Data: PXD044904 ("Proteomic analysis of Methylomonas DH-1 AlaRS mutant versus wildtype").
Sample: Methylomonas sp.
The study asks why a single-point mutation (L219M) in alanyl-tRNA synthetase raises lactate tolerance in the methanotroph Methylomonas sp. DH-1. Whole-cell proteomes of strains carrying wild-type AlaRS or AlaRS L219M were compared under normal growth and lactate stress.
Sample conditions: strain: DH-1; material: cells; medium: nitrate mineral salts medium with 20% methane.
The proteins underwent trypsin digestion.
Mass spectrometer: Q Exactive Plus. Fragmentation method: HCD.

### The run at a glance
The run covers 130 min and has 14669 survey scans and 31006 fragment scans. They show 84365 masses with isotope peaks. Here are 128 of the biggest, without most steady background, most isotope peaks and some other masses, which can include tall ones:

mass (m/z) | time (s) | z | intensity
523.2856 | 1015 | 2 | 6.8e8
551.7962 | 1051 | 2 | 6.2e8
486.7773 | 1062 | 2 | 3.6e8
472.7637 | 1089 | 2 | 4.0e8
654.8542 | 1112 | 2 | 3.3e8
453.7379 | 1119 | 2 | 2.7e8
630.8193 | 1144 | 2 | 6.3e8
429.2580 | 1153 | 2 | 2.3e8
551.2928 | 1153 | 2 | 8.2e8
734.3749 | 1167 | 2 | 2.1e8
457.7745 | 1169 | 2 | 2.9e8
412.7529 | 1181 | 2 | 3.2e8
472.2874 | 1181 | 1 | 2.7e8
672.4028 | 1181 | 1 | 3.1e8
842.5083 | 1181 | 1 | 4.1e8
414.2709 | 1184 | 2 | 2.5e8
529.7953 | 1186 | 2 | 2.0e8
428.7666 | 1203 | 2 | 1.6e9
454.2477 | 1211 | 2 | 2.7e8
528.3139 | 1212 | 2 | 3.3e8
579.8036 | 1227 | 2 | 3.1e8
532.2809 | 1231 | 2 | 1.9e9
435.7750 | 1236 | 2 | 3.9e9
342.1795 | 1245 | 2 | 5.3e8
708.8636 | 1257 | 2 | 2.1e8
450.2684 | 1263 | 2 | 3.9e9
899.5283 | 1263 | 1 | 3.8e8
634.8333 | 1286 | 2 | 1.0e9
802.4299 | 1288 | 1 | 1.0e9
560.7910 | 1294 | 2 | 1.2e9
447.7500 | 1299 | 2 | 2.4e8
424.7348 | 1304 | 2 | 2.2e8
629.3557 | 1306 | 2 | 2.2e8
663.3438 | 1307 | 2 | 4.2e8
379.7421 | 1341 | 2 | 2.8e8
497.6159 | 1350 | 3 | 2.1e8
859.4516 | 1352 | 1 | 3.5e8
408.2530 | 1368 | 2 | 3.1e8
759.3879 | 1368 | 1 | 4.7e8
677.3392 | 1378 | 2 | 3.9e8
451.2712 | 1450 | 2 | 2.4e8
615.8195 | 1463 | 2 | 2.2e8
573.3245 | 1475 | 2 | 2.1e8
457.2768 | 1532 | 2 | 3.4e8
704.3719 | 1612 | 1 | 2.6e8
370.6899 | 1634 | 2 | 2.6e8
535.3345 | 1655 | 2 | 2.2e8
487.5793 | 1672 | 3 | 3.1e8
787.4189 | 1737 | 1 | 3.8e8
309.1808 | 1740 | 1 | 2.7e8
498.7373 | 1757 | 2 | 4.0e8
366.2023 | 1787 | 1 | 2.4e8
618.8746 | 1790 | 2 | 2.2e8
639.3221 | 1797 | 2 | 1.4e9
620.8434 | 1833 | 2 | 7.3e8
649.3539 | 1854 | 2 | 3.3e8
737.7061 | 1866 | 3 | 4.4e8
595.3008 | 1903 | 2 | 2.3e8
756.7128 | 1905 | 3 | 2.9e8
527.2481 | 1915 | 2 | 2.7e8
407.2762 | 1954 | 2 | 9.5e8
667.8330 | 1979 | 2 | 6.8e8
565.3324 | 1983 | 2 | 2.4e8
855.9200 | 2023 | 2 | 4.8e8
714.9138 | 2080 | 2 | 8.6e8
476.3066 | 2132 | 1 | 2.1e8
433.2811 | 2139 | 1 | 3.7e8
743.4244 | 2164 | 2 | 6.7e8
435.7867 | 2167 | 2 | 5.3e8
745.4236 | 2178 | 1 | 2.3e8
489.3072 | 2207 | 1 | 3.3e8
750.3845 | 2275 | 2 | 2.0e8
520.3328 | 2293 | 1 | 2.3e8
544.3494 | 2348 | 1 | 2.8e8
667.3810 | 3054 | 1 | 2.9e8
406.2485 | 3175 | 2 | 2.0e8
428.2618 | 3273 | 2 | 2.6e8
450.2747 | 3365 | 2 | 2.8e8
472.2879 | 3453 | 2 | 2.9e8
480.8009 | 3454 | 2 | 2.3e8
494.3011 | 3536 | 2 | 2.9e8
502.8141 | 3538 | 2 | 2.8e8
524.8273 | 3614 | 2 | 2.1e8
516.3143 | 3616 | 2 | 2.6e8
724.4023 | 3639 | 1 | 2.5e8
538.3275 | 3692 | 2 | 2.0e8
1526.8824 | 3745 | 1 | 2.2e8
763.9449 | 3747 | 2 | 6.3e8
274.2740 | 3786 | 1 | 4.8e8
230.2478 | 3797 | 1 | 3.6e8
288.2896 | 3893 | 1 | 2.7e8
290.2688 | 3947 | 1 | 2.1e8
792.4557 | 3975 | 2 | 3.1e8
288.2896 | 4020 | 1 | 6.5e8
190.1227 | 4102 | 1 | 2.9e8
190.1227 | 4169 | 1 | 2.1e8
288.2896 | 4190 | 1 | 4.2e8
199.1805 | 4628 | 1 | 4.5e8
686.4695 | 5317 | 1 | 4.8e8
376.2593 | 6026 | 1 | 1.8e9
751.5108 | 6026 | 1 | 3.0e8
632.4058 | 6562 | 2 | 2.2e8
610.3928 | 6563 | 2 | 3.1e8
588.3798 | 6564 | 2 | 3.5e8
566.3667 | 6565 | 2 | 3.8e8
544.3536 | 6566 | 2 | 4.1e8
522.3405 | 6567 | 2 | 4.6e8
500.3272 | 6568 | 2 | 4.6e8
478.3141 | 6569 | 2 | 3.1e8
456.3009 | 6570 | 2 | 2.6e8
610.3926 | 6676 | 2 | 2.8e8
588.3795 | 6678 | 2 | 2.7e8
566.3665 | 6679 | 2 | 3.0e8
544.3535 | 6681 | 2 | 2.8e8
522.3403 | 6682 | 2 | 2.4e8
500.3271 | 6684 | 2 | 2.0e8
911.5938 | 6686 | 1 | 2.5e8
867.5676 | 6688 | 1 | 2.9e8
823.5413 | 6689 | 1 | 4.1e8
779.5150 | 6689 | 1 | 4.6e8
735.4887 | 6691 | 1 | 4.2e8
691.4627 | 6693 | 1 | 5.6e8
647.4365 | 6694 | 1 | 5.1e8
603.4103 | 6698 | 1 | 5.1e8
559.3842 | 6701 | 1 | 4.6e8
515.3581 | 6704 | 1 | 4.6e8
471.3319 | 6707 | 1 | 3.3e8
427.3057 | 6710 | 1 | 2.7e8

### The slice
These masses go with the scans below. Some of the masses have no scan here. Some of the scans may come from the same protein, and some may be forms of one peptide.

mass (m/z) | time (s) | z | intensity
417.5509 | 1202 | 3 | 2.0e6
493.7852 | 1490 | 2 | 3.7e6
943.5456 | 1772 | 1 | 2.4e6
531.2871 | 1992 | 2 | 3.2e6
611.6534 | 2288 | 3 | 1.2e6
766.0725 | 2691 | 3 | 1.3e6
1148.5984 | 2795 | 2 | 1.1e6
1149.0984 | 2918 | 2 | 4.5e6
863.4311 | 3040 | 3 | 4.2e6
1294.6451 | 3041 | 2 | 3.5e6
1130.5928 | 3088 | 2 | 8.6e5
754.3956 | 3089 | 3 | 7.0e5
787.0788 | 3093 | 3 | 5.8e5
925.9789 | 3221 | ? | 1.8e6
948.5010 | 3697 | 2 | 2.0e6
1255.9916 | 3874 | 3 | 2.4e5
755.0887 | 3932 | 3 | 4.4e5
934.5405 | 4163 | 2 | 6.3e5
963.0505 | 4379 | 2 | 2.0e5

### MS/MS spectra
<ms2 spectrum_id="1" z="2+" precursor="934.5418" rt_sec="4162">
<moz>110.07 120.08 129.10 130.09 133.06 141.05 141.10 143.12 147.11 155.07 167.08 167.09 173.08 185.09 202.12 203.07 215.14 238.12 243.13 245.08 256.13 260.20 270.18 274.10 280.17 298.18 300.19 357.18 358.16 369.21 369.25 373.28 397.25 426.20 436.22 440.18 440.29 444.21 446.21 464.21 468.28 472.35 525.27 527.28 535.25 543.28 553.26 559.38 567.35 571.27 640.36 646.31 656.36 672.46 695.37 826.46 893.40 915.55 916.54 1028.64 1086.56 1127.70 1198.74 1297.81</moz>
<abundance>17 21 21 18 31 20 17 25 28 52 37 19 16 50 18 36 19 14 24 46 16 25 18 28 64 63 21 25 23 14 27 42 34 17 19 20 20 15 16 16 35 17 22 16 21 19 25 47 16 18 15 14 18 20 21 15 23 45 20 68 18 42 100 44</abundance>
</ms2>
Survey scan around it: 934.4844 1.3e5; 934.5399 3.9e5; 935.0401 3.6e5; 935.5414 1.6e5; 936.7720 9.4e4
Interpretation: SDAPSLVAVLNELSVLLK 99%
Matched peaks: 1198.74 is y11 | 1028.64 is y9 | 280.17 is internal PSL-18 | 298.18 is internal PSL | 559.38 is y5 | 915.55 is y8 | 1297.81 is y12 | 1127.70 is y10 | 373.28 is y3 | 203.07 is b2 | 468.28 is internal PSLVA | 397.25 is internal PSLV | 147.11 is y1 | 274.10 is b3 | 357.18 is internal LNE | 260.20 is y2 | 553.26 is b6-18 | 300.19 is internal SLV | 129.10 is y1-18 | 672.46 is y6 | 440.18 is b5-18 | 543.28 is a6 | 270.18 is internal VAV | 571.27 is b6 | 130.09 is y1-17 | 472.35 is y4 | 256.13 is internal APS | 567.35 is internal PSLVAV | 444.21 is internal NELS | 238.12 is internal APS-18 | 369.21 is internal APSL

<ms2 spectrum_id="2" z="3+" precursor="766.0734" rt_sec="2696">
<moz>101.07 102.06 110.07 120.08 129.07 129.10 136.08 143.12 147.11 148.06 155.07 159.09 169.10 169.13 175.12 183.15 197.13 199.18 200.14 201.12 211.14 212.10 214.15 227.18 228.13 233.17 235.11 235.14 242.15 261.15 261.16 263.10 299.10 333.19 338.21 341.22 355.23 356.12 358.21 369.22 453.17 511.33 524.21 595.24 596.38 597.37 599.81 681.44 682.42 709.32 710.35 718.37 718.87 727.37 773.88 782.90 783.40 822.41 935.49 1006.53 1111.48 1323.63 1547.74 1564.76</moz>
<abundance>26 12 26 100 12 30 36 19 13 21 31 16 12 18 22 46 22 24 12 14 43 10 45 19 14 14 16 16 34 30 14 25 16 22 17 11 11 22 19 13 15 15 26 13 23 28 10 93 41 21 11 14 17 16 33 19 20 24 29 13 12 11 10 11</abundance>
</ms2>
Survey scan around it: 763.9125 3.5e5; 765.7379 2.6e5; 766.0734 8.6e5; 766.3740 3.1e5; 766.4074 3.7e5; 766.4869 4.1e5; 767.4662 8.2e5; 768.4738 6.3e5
Interpretation: QILVENGHPVEYGQPLFIIE via the M+1 peak 70%; else something unlisted 30%
Matched peaks: 120.08 is imm F | 214.15 is a2 | 136.08 is imm Y | 242.15 is b2 | 773.88 is b14-18^2 | 261.15 is y2 | 101.07 is a1 | 110.07 is imm H | 822.41 is b15-18^2 | 148.06 is y1 | 783.40 is b14^2 isotope | 358.21 is internal PLF | 782.90 is b14^2 | 718.87 is b13^2 | 338.21 is b3-17 | 102.06 is imm E | 355.23 is b3 | 1564.76 is b14 | 710.35 is b13-17^2 | 599.81 is b11-18^2 | 1547.74 is b14-17

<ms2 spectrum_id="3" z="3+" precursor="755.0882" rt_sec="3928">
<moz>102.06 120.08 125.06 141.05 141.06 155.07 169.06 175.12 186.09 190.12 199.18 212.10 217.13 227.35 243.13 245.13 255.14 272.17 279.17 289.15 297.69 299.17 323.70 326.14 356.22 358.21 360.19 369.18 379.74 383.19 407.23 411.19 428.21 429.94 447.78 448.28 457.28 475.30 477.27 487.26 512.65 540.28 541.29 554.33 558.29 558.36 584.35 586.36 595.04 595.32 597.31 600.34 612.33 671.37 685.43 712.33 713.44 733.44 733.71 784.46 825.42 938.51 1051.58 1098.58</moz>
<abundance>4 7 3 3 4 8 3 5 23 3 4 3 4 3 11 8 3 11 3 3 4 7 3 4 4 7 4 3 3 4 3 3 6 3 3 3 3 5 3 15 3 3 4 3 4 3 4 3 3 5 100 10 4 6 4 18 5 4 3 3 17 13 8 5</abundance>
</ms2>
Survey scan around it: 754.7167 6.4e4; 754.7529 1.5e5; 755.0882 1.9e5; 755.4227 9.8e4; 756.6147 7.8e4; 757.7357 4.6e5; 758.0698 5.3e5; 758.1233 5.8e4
Interpretation: no reliable match

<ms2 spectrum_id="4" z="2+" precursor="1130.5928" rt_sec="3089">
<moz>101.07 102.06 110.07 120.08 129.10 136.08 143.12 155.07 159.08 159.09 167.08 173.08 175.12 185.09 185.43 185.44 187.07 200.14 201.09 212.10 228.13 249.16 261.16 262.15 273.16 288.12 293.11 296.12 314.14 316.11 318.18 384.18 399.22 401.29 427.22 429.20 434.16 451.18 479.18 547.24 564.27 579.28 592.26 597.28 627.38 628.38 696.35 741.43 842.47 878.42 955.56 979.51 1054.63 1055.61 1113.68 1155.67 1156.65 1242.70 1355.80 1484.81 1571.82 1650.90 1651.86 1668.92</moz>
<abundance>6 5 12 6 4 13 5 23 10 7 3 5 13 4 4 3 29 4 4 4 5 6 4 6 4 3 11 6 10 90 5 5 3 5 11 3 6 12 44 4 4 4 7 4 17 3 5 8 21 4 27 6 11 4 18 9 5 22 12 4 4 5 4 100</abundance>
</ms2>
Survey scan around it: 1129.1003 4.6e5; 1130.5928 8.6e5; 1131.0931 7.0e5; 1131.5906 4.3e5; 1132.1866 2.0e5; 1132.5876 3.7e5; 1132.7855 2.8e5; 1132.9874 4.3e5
Interpretation: DAEYIPSELSTVITNPELLR 99%
Matched peaks: 1668.92 is y15 | 316.11 is b3 | 479.18 is b4 | 187.07 is b2 | 955.56 is y8 | 1242.70 is y11 | 842.47 is y7 | 627.38 is y5 | 175.12 is y1 | 136.08 is imm Y | 1355.80 is y12 | 451.18 is a4 | 427.22 is internal IPSE | 293.11 is internal EY | 1054.63 is y9 | 314.14 is internal PSE | 159.08 is a2 | 1155.67 is y10 | 741.43 is y6 | 592.26 is b5 | 296.12 is internal PSE-18 | 102.06 is imm E | 1650.90 is y15-18 | 401.29 is y3 | 212.10 is internal NP | 564.27 is a5 | 185.09 is internal PS | 201.09 is internal AE | 167.08 is internal PS-18 | 288.12 is a3

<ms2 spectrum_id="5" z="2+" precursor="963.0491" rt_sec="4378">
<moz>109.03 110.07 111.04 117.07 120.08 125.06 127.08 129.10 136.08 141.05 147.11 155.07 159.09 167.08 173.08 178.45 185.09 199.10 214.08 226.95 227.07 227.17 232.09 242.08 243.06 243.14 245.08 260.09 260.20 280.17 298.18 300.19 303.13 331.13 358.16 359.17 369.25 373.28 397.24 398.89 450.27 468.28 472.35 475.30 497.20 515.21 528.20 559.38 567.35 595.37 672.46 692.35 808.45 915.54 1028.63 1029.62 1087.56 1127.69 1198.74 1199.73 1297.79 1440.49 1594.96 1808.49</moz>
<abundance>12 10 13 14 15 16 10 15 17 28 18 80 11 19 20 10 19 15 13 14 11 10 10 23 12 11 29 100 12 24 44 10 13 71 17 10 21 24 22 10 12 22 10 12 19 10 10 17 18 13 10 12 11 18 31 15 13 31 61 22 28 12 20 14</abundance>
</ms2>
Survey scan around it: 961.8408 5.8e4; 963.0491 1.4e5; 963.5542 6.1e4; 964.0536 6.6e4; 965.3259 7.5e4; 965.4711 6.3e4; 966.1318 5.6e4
Against scan 1, the neutral mass is about 57.01 Da heavier. Shared peaks include that scan's y4, y5, y6, y8, y9, y10, y11 and y12. Shifted by that mass: that scan's b2 to 260.09, b3 to 331.13.
Interpretation: (+57.02)-SDAPSLVAVLNELSVLLK 75%; else something unlisted 25%
Matched peaks: 260.09 is b2 | 331.13 is b3 | 1198.74 is y11 | 298.18 is internal PSL | 1127.69 is y10 | 1028.63 is y9 | 1297.79 is y12 | 280.17 is internal PSL-18 | 373.28 is y3 | 242.08 is b2-18 | 397.24 is internal PSLV | 468.28 is internal PSLVA | 1594.96 is y15 | 185.09 is internal PS | 497.20 is b5-18 | 167.08 is internal PS-18 | 567.35 is internal PSLVAV | 147.11 is y1 | 915.54 is y8 | 559.38 is y5 | 129.10 is y1-18 | 117.07 is a1 | 303.13 is a3 | 260.20 is y2 | 243.14 is internal EL | 472.35 is y4 | 515.21 is b5 | 672.46 is y6 | 227.17 is internal LL | 232.09 is a2

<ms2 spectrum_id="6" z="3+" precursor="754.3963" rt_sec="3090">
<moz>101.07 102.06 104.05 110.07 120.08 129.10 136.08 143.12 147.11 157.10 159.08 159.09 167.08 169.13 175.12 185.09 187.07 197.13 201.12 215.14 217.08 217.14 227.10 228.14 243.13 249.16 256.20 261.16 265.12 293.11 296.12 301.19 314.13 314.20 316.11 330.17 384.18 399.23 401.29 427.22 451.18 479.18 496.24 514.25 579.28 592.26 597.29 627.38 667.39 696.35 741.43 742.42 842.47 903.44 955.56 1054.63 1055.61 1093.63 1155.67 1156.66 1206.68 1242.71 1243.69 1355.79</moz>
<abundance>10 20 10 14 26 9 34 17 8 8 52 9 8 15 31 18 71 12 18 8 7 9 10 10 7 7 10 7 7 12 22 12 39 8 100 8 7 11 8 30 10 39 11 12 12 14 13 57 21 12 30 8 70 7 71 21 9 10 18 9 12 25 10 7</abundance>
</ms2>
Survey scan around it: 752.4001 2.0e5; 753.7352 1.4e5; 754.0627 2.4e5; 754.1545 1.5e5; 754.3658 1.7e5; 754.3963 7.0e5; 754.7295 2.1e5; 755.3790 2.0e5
Interpretation: DAEYIPSELSTVITNPELLR via the M+1 peak 99%
Matched peaks: 316.11 is b3 | 955.56 is y8 | 187.07 is b2 | 842.47 is y7 | 627.38 is y5 | 159.08 is a2 | 479.18 is b4 | 314.13 is internal PSE | 136.08 is imm Y | 175.12 is y1 | 741.43 is y6 | 427.22 is internal IPSE | 1242.71 is y11 | 296.12 is internal PSE-18 | 1054.63 is y9 | 102.06 is imm E | 201.12 is internal LS | 1155.67 is y10 | 185.09 is internal PS | 592.26 is b5 | 293.11 is internal EY | 514.25 is internal PSELS | 197.13 is internal IT-18 | 451.18 is a4 | 227.10 is internal PE | 401.29 is y3 | 215.14 is internal IT | 167.08 is internal PS-18 | 330.17 is internal SEL | 314.20 is y5^2 | 157.10 is internal PS-28 | 265.12 is internal EY-28 | 1355.79 is y12 | 217.08 is internal SE | 243.13 is internal EL

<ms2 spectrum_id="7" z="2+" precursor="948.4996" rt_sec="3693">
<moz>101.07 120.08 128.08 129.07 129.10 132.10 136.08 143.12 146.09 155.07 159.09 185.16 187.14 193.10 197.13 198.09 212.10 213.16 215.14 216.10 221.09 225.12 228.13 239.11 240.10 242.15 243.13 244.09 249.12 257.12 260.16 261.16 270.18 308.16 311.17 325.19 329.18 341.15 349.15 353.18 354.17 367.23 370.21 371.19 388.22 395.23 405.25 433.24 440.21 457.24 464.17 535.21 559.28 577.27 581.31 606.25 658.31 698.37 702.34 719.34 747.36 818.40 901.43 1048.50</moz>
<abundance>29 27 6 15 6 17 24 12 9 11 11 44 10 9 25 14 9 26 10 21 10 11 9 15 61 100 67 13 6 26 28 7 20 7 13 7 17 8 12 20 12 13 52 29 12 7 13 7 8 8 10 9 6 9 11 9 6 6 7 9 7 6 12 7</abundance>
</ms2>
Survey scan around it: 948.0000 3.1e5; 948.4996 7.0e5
Interpretation: no confident match

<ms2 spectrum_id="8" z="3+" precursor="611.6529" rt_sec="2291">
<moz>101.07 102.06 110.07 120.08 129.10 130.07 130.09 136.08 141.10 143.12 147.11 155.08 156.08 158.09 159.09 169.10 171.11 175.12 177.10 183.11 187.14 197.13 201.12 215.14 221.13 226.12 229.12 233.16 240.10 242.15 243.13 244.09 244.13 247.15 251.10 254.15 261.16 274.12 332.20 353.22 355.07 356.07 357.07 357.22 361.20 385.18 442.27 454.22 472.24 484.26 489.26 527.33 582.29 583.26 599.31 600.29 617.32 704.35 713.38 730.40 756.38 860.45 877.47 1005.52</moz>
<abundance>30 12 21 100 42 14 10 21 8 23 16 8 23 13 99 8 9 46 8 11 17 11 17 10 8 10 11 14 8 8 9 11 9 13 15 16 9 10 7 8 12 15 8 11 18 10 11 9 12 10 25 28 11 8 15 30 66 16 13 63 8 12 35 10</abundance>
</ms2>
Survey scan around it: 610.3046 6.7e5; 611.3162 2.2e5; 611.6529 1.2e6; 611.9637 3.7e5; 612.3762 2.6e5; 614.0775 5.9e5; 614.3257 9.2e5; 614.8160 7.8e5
Interpretation: LDKDQLNQFLQQWR via the M+1 peak 99%
Matched peaks: 120.08 is imm F | 159.09 is imm W | 617.32 is y4 | 730.40 is y5 | 175.12 is y1 | 877.47 is y6 | 600.29 is b5 | 101.07 is imm Q | 489.26 is y3 | 361.20 is y2 | 201.12 is a2 | 599.31 is b10-18^2 | 233.16 is internal FL-28 | 713.38 is b6 | 158.09 is y1-17 | 472.24 is b4 | 860.45 is y6-17 | 582.29 is b5-18 | 229.12 is b2 | 244.09 is internal DQ | 357.22 is b3 | 1005.52 is y7 | 261.16 is internal FL | 244.13 is internal DK | 454.22 is b4-18 | 242.15 is internal QL

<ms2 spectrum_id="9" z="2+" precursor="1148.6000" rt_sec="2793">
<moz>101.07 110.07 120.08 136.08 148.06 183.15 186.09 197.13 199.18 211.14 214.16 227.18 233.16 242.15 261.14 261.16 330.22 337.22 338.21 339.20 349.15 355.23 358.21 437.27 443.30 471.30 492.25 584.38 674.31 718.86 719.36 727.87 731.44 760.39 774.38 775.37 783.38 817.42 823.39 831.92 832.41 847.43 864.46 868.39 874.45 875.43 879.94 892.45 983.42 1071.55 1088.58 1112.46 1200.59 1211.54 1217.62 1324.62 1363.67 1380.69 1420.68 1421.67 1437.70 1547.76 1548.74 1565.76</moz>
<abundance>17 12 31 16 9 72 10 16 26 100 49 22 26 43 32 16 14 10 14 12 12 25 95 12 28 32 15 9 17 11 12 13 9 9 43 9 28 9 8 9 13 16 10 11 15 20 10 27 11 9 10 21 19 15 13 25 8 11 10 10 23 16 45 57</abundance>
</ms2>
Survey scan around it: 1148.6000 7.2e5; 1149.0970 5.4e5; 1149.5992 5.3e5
Interpretation: QILVEN(+0.98)GHPVEYGQPLFIIE 95%
Matched peaks: 211.14 is internal PL | 358.21 is internal PLF | 183.15 is internal PL-28 | 1565.76 is b14 | 214.16 is a2 | 1548.74 is b14-17 | 774.38 is b14-18^2 | 242.15 is b2 | 471.30 is internal PLFI | 261.14 is y2 | 120.08 is imm F | 783.38 is b14^2 | 892.45 is b8 | 199.18 is internal IL-28 | 355.23 is b3 | 1437.70 is b13 | 227.18 is internal IL | 875.43 is b8-17 | 1200.59 is b11-17 | 101.07 is a1 | 674.31 is internal PVEYGQ | 136.08 is imm Y | 197.13 is internal PV | 1547.76 is b14-18 | 874.45 is b8-18 | 338.21 is b3-17 | 1217.62 is b11 | 339.20 is internal QPL | 437.27 is b4-17 | 110.07 is imm H | 349.15 is internal YGQ | 719.36 is b13^2 | 1380.69 is b12 | 864.46 is a8 | 1420.68 is b13-17 | 337.22 is b3-18 | 1088.58 is b10 | 879.94 is b16-17^2 | 186.09 is internal GQ | 1071.55 is b10-17 | 148.06 is y1 | 731.44 is y6 | 831.92 is b15^2 | 823.39 is b15-17^2

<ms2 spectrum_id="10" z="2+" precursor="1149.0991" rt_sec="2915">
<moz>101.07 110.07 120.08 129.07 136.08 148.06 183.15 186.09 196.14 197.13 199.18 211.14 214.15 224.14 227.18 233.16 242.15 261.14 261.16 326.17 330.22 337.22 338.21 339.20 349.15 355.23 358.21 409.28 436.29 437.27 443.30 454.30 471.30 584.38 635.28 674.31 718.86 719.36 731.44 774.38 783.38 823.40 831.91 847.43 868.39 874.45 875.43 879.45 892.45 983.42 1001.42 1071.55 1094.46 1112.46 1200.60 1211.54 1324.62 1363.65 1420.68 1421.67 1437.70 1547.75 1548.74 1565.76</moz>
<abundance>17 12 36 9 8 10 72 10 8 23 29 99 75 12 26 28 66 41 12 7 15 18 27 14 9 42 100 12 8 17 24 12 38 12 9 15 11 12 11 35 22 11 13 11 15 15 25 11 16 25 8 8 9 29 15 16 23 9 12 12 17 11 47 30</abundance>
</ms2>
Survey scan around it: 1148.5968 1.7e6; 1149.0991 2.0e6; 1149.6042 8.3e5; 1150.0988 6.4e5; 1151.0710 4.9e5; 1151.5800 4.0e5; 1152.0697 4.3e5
Interpretation: QILVEN(+0.98)GHPVEYGQPLFIIE via the M+1 peak 90%
Matched peaks: 358.21 is internal PLF | 211.14 is internal PL | 214.15 is a2 | 183.15 is internal PL-28 | 242.15 is b2 | 1548.74 is b14-17 | 355.23 is b3 | 261.14 is y2 | 471.30 is internal PLFI | 120.08 is imm F | 774.38 is b14-18^2 | 1565.76 is b14 | 199.18 is internal IL-28 | 338.21 is b3-17 | 227.18 is internal IL | 875.43 is b8-17 | 197.13 is internal PV | 783.38 is b14^2 | 337.22 is b3-18 | 437.27 is b4-17 | 101.07 is a1 | 1437.70 is b13 | 892.45 is b8 | 674.31 is internal PVEYGQ | 874.45 is b8-18 | 1200.60 is b11-17 | 339.20 is internal QPL | 831.91 is b15^2 | 1421.67 is b13-17 isotope | 1420.68 is b13-17 | 224.14 is b2-18 | 110.07 is imm H | 454.30 is b4 | 719.36 is b13^2 | 584.38 is internal PLFII | 823.40 is b15-17^2 | 1547.75 is b14-18 | 879.45 is b16-18^2 | 731.44 is y6 | 186.09 is internal GQ | 148.06 is y1 | 349.15 is internal YGQ | 1363.65 is b12-17 | 1071.55 is b10-17 | 136.08 is imm Y | 436.29 is b4-18 | 326.17 is internal PVE

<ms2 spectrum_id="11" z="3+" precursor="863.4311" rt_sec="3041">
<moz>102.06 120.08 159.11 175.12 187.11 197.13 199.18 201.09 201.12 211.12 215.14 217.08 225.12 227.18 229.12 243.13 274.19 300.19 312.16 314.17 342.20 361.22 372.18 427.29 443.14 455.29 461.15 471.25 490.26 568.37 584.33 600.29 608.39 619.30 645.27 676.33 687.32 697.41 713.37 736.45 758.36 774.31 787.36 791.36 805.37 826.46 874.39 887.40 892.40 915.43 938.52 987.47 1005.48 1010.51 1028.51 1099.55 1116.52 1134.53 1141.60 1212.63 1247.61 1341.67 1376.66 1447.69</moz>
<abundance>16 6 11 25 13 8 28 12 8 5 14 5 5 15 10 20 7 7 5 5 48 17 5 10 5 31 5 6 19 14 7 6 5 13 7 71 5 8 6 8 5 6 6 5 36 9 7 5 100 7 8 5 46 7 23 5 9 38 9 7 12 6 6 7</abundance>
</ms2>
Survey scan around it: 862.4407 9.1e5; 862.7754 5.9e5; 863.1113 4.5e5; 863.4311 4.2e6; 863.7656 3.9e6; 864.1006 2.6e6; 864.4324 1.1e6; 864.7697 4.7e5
Interpretation: LIDLIEESDIAEIEISEGEESVR 99%
Matched peaks: 892.40 is y8 | 676.33 is y6 | 342.20 is b3 | 1005.48 is y9 | 1134.53 is y10 | 805.37 is y7 | 455.29 is b4 | 199.18 is a2 | 175.12 is y1 | 1028.51 is b9 | 243.13 is internal IE | 490.26 is y4 | 361.22 is y3 | 102.06 is imm E | 227.18 is b2 | 215.14 is internal IE-28 | 568.37 is b5 | 619.30 is y5 | 187.11 is internal SV | 1247.61 is y11 | 201.09 is internal AE | 159.11 is internal SV-28 | 427.29 is a4 | 229.12 is internal ID | 1116.52 is y10-18 | 826.46 is b7 | 1141.60 is b10 | 201.12 is internal IS | 697.41 is b6 | 274.19 is y2 | 1010.51 is b9-18 | 874.39 is y8-18 | 1212.63 is b11 | 1447.69 is y13 | 787.36 is y7-18 | 1341.67 is b12 | 471.25 is internal DLIE | 1376.66 is y12 | 225.12 is internal IE-18 | 372.18 is internal IEE | 987.47 is y9-18 | 314.17 is internal IAE | 461.15 is internal EESD | 217.08 is internal ES

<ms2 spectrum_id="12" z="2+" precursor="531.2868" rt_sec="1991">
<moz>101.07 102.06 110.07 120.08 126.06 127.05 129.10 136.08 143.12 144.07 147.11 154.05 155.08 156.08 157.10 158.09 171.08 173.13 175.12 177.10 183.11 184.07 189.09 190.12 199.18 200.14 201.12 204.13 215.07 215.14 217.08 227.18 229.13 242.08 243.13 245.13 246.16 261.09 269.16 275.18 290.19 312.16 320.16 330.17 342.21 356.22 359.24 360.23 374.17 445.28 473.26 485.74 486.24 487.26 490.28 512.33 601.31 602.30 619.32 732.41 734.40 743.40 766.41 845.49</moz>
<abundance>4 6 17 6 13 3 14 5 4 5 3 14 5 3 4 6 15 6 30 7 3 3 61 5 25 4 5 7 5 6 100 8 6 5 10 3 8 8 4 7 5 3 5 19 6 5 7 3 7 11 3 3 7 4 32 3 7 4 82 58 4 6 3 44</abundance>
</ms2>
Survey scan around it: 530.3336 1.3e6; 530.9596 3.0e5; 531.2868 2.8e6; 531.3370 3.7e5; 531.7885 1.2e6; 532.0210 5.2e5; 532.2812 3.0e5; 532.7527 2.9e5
Interpretation: SELIEMLAR 99%
Matched peaks: 217.08 is b2 | 619.32 is y5 | 189.09 is a2 | 732.41 is y6 | 845.49 is y7 | 490.28 is y4 | 175.12 is y1 | 199.18 is internal LI-28 | 330.17 is b3 | 243.13 is internal EL | 227.18 is internal LI | 246.16 is y2 | 261.09 is internal EM | 374.17 is internal IEM | 601.31 is y5-18 | 359.24 is y3 | 102.06 is imm E | 342.21 is y3-17 | 158.09 is y1-17 | 215.14 is internal EL-28 | 229.13 is y2-17 | 356.22 is internal ELI | 487.26 is internal LIEM | 602.30 is y5-17 | 245.13 is internal ML | 312.16 is b3-18 | 473.26 is y4-17

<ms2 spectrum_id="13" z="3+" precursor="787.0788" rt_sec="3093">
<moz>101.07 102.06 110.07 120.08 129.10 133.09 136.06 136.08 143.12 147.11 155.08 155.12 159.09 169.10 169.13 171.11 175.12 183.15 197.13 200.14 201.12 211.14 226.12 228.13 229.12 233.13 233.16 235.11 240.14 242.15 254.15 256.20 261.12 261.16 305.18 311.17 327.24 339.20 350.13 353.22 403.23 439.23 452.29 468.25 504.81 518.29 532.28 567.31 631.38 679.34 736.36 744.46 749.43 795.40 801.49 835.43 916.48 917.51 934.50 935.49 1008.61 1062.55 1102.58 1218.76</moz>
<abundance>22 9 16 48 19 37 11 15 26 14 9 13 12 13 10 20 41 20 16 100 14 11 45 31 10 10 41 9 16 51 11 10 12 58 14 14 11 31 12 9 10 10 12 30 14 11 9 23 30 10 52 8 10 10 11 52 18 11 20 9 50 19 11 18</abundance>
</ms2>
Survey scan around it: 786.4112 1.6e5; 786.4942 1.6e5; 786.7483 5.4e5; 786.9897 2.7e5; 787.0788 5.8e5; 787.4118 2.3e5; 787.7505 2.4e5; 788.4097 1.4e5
Interpretation: LFLPAAAQEN(+0.98)LQQVVGFELDR 60%; else LFLPAAAQENLQ(+0.98)QVVGFELDR 15%; else LFLPAAAQ(+0.98)ENLQQVVGFELDR 10%
Matched peaks (best match): 261.16 is b2 | 736.36 is y6 | 835.43 is y7 | 120.08 is imm F | 233.16 is a2 | 175.12 is y1 | 101.07 is imm Q | 934.50 is y8 | 1062.55 is y9 | 240.14 is internal PAA | 311.17 is internal PAAA | 403.23 is y3 | 439.23 is internal PAAAQ | 679.34 is y5 | 532.28 is y4 | 353.22 is internal LPAA | 102.06 is imm E

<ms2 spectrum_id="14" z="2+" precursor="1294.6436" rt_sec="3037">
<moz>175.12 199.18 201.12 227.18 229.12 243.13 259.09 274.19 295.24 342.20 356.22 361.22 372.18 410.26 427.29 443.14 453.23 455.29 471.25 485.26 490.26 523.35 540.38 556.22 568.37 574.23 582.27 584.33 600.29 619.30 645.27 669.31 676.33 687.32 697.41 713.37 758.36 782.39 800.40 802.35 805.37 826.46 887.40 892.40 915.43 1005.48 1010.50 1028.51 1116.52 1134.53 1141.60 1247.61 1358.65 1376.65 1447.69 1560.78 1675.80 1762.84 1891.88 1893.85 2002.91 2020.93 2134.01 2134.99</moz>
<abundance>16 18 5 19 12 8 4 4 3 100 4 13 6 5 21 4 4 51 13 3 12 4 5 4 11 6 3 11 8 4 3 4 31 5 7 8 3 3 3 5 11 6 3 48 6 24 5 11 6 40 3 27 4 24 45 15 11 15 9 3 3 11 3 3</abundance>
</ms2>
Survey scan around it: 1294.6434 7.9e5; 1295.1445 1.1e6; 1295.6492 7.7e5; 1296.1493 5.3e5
Same neutral mass as scan 11, at another charge and at about the same time. The peaks in common include scan 11's y6, y7, y8, y9, y10, y11, y12 and y13.
Interpretation: LIDLIEESDIAEIEISEGEESVR 99%
Matched peaks: 342.20 is b3 | 455.29 is b4 | 892.40 is y8 | 1447.69 is y13 | 1134.53 is y10 | 676.33 is y6 | 1247.61 is y11 | 1376.65 is y12 | 1005.48 is y9 | 427.29 is a4 | 227.18 is b2 | 199.18 is a2 | 175.12 is y1 | 1762.84 is y16 | 1560.78 is y14 | 471.25 is internal DLIE | 361.22 is y3 | 229.12 is internal ID | 490.26 is y4 | 568.37 is b5 | 1028.51 is b9 | 805.37 is y7 | 2020.93 is y18 | 1675.80 is y15 | 1891.88 is y17 | 243.13 is internal IE | 697.41 is b6 | 1116.52 is y10-18 | 372.18 is internal IEE | 826.46 is b7 | 540.38 is a5 | 201.12 is internal IS | 1010.50 is b9-18 | 1358.65 is y12-18 | 356.22 is internal LIE | 274.19 is y2 | 259.09 is internal EE | 619.30 is y5 | 2134.01 is y19 | 485.26 is internal LIEE | 1141.60 is b10 | 2002.91 is y18-18

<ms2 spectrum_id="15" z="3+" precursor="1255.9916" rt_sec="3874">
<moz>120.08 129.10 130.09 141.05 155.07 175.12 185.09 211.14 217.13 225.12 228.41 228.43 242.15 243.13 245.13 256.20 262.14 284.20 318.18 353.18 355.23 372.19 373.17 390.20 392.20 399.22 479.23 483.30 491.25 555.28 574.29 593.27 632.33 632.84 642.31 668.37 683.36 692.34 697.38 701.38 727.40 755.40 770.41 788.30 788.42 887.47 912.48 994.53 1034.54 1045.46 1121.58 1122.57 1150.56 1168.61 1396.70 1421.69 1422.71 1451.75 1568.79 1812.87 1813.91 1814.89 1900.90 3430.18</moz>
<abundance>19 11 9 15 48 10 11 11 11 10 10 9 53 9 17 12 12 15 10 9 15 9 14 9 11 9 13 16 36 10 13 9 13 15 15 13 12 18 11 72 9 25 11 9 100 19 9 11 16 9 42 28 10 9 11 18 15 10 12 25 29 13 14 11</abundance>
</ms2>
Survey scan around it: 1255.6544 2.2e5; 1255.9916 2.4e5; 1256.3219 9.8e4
Interpretation: LQIQGQSPAASSLIGVLEASPFFSN(+0.98)VSFVSPLTQDK via the M+2 peak 75%; else LQIQGQSPAASSLIGVLEASPFFSNVSFVSPLTQDK via the M+3 peak 15%
Either deamidation, or the instrument picked a heavier isotope.
Matched peaks (best match): 788.42 is y7 | 701.38 is y6 | 242.15 is b2 | 1121.58 is y10 | 491.25 is y4 | 1813.91 is y16 | 755.40 is b7 | 887.47 is y8 | 120.08 is imm F | 245.13 is internal PF | 483.30 is b4 | 1034.54 is y9 | 284.20 is internal LIG | 1422.71 is y13 | 355.23 is b3 | 373.17 is y3-17 | 668.37 is b6 | 479.23 is internal SPFF | 683.36 is y6-18 | 262.14 is y2 | 217.13 is internal PF-28 | 129.10 is y1-18 | 392.20 is internal PFF | 770.41 is y7-18 | 994.53 is b10 | 211.14 is internal PL | 185.09 is internal SP | 225.12 is b2-17 | 555.28 is internal PLTQD | 372.19 is y3-18 | 390.20 is y3 | 130.09 is y1-17 | 1168.61 is b12 | 399.22 is internal GVLE | 243.13 is internal LE

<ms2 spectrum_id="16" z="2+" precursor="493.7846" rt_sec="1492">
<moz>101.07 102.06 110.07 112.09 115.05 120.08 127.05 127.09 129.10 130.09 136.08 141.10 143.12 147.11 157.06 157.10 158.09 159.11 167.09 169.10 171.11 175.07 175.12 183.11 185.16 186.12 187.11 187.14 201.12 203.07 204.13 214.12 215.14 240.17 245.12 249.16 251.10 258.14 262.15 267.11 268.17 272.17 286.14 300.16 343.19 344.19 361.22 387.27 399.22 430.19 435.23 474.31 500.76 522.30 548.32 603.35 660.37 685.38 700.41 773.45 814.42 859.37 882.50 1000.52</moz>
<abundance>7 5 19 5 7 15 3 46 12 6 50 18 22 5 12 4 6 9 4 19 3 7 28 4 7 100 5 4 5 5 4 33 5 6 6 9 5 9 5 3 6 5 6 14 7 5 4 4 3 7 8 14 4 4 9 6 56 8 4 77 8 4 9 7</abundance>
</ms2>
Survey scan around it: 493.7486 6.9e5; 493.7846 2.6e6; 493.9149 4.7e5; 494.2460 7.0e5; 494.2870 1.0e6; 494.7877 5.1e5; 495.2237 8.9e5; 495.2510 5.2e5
Interpretation: NVIGEIVSR 99%
Matched peaks: 186.12 is a2 | 773.45 is y7 | 660.37 is y6 | 214.12 is b2 | 175.12 is y1 | 143.12 is internal IG-28 | 169.10 is internal VS-18 | 474.31 is y4 | 300.16 is internal IGE | 159.11 is internal VS-28 | 245.12 is y2-17 | 603.35 is y5 | 158.09 is y1-17 | 102.06 is imm E | 187.11 is internal VS | 262.15 is y2 | 112.09 is imm R-17 | 344.19 is y3-17 | 361.22 is y3 | 171.11 is internal IG | 399.22 is internal VIGE

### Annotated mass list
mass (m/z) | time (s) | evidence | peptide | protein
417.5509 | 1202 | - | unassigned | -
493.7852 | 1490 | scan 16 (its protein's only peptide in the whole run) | NVIGEIVSR | ndk (rests on one peptide)
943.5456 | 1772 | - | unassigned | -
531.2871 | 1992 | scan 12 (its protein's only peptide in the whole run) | SELIEMLAR | ihfB (rests on one peptide)
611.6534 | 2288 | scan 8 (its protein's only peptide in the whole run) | LDKDQLNQFLQQWR via the M+1 peak | MFS transporter (A0AA91I4S7) (rests on one peptide)
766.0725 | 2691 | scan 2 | QILVENGHPVEYGQPLFIIE via the M+1 peak (uncertain) | Biotin carboxyl carrier protein of acetyl-CoA carboxylase (A0A291IHE2), if the peptide is right
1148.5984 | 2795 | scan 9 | QILVEN(+0.98)GHPVEYGQPLFIIE | Biotin carboxyl carrier protein of acetyl-CoA carboxylase (A0A291IHE2)
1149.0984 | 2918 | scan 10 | QILVEN(+0.98)GHPVEYGQPLFIIE via the M+1 peak | Biotin carboxyl carrier protein of acetyl-CoA carboxylase (A0A291IHE2)
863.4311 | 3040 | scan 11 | LIDLIEESDIAEIEISEGEESVR | Biotin carboxyl carrier protein of acetyl-CoA carboxylase (A0A291IHE2)
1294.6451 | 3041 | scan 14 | LIDLIEESDIAEIEISEGEESVR | Biotin carboxyl carrier protein of acetyl-CoA carboxylase (A0A291IHE2)
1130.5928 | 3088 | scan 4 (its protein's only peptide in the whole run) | DAEYIPSELSTVITNPELLR | MFS transporter (A0AA91I4S7) (rests on one peptide)
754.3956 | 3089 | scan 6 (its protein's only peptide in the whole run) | DAEYIPSELSTVITNPELLR via the M+1 peak | MFS transporter (A0AA91I4S7) (rests on one peptide)
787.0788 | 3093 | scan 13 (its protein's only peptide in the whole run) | LFLPAAAQEN(+0.98)LQQVVGFELDR (uncertain) | Fimbrial assembly protein (A0A177MVV9) (rests on one peptide)
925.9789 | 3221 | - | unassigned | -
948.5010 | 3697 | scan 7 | unassigned | -
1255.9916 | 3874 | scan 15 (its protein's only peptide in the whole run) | LQIQGQSPAASSLIGVLEASPFFSN(+0.98)VSFVSPLTQDK via the M+2 peak (uncertain) | Fimbrial assembly protein (A0A177MVV9) (rests on one peptide)
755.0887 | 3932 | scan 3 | unassigned | -
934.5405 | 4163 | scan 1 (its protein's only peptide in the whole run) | SDAPSLVAVLNELSVLLK | Fimbrial assembly protein (A0A177MVV9) (rests on one peptide)
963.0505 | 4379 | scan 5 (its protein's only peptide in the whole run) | (+57.02)-SDAPSLVAVLNELSVLLK (uncertain) | Fimbrial assembly protein (A0A177MVV9), if the peptide is right (rests on one peptide)

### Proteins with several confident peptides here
- Scans 1, 13 and 15: 3 peptides of Fimbrial assembly protein (A1507_22125, A0A177MVV9, Methylomonas koyamae). These scans cover residues 105-125, 278-295 and 310-345 of its 387 residues. Scan 5 may belong here too.
- Scans 4, 6 and 8: 2 peptides of MFS transporter (A1356_14975, A0AA91I4S7, Methylomonas koyamae). These scans cover residues 192-211 and 438-451 of its 451 residues.
- Scans 9, 10, 11 and 14: 2 peptides of Biotin carboxyl carrier protein of acetyl-CoA carboxylase (A1356_22550, A0A291IHE2, Methylomonas koyamae). These scans cover residues 9-31 and 128-147 of its 147 residues. Scan 2 may belong here too.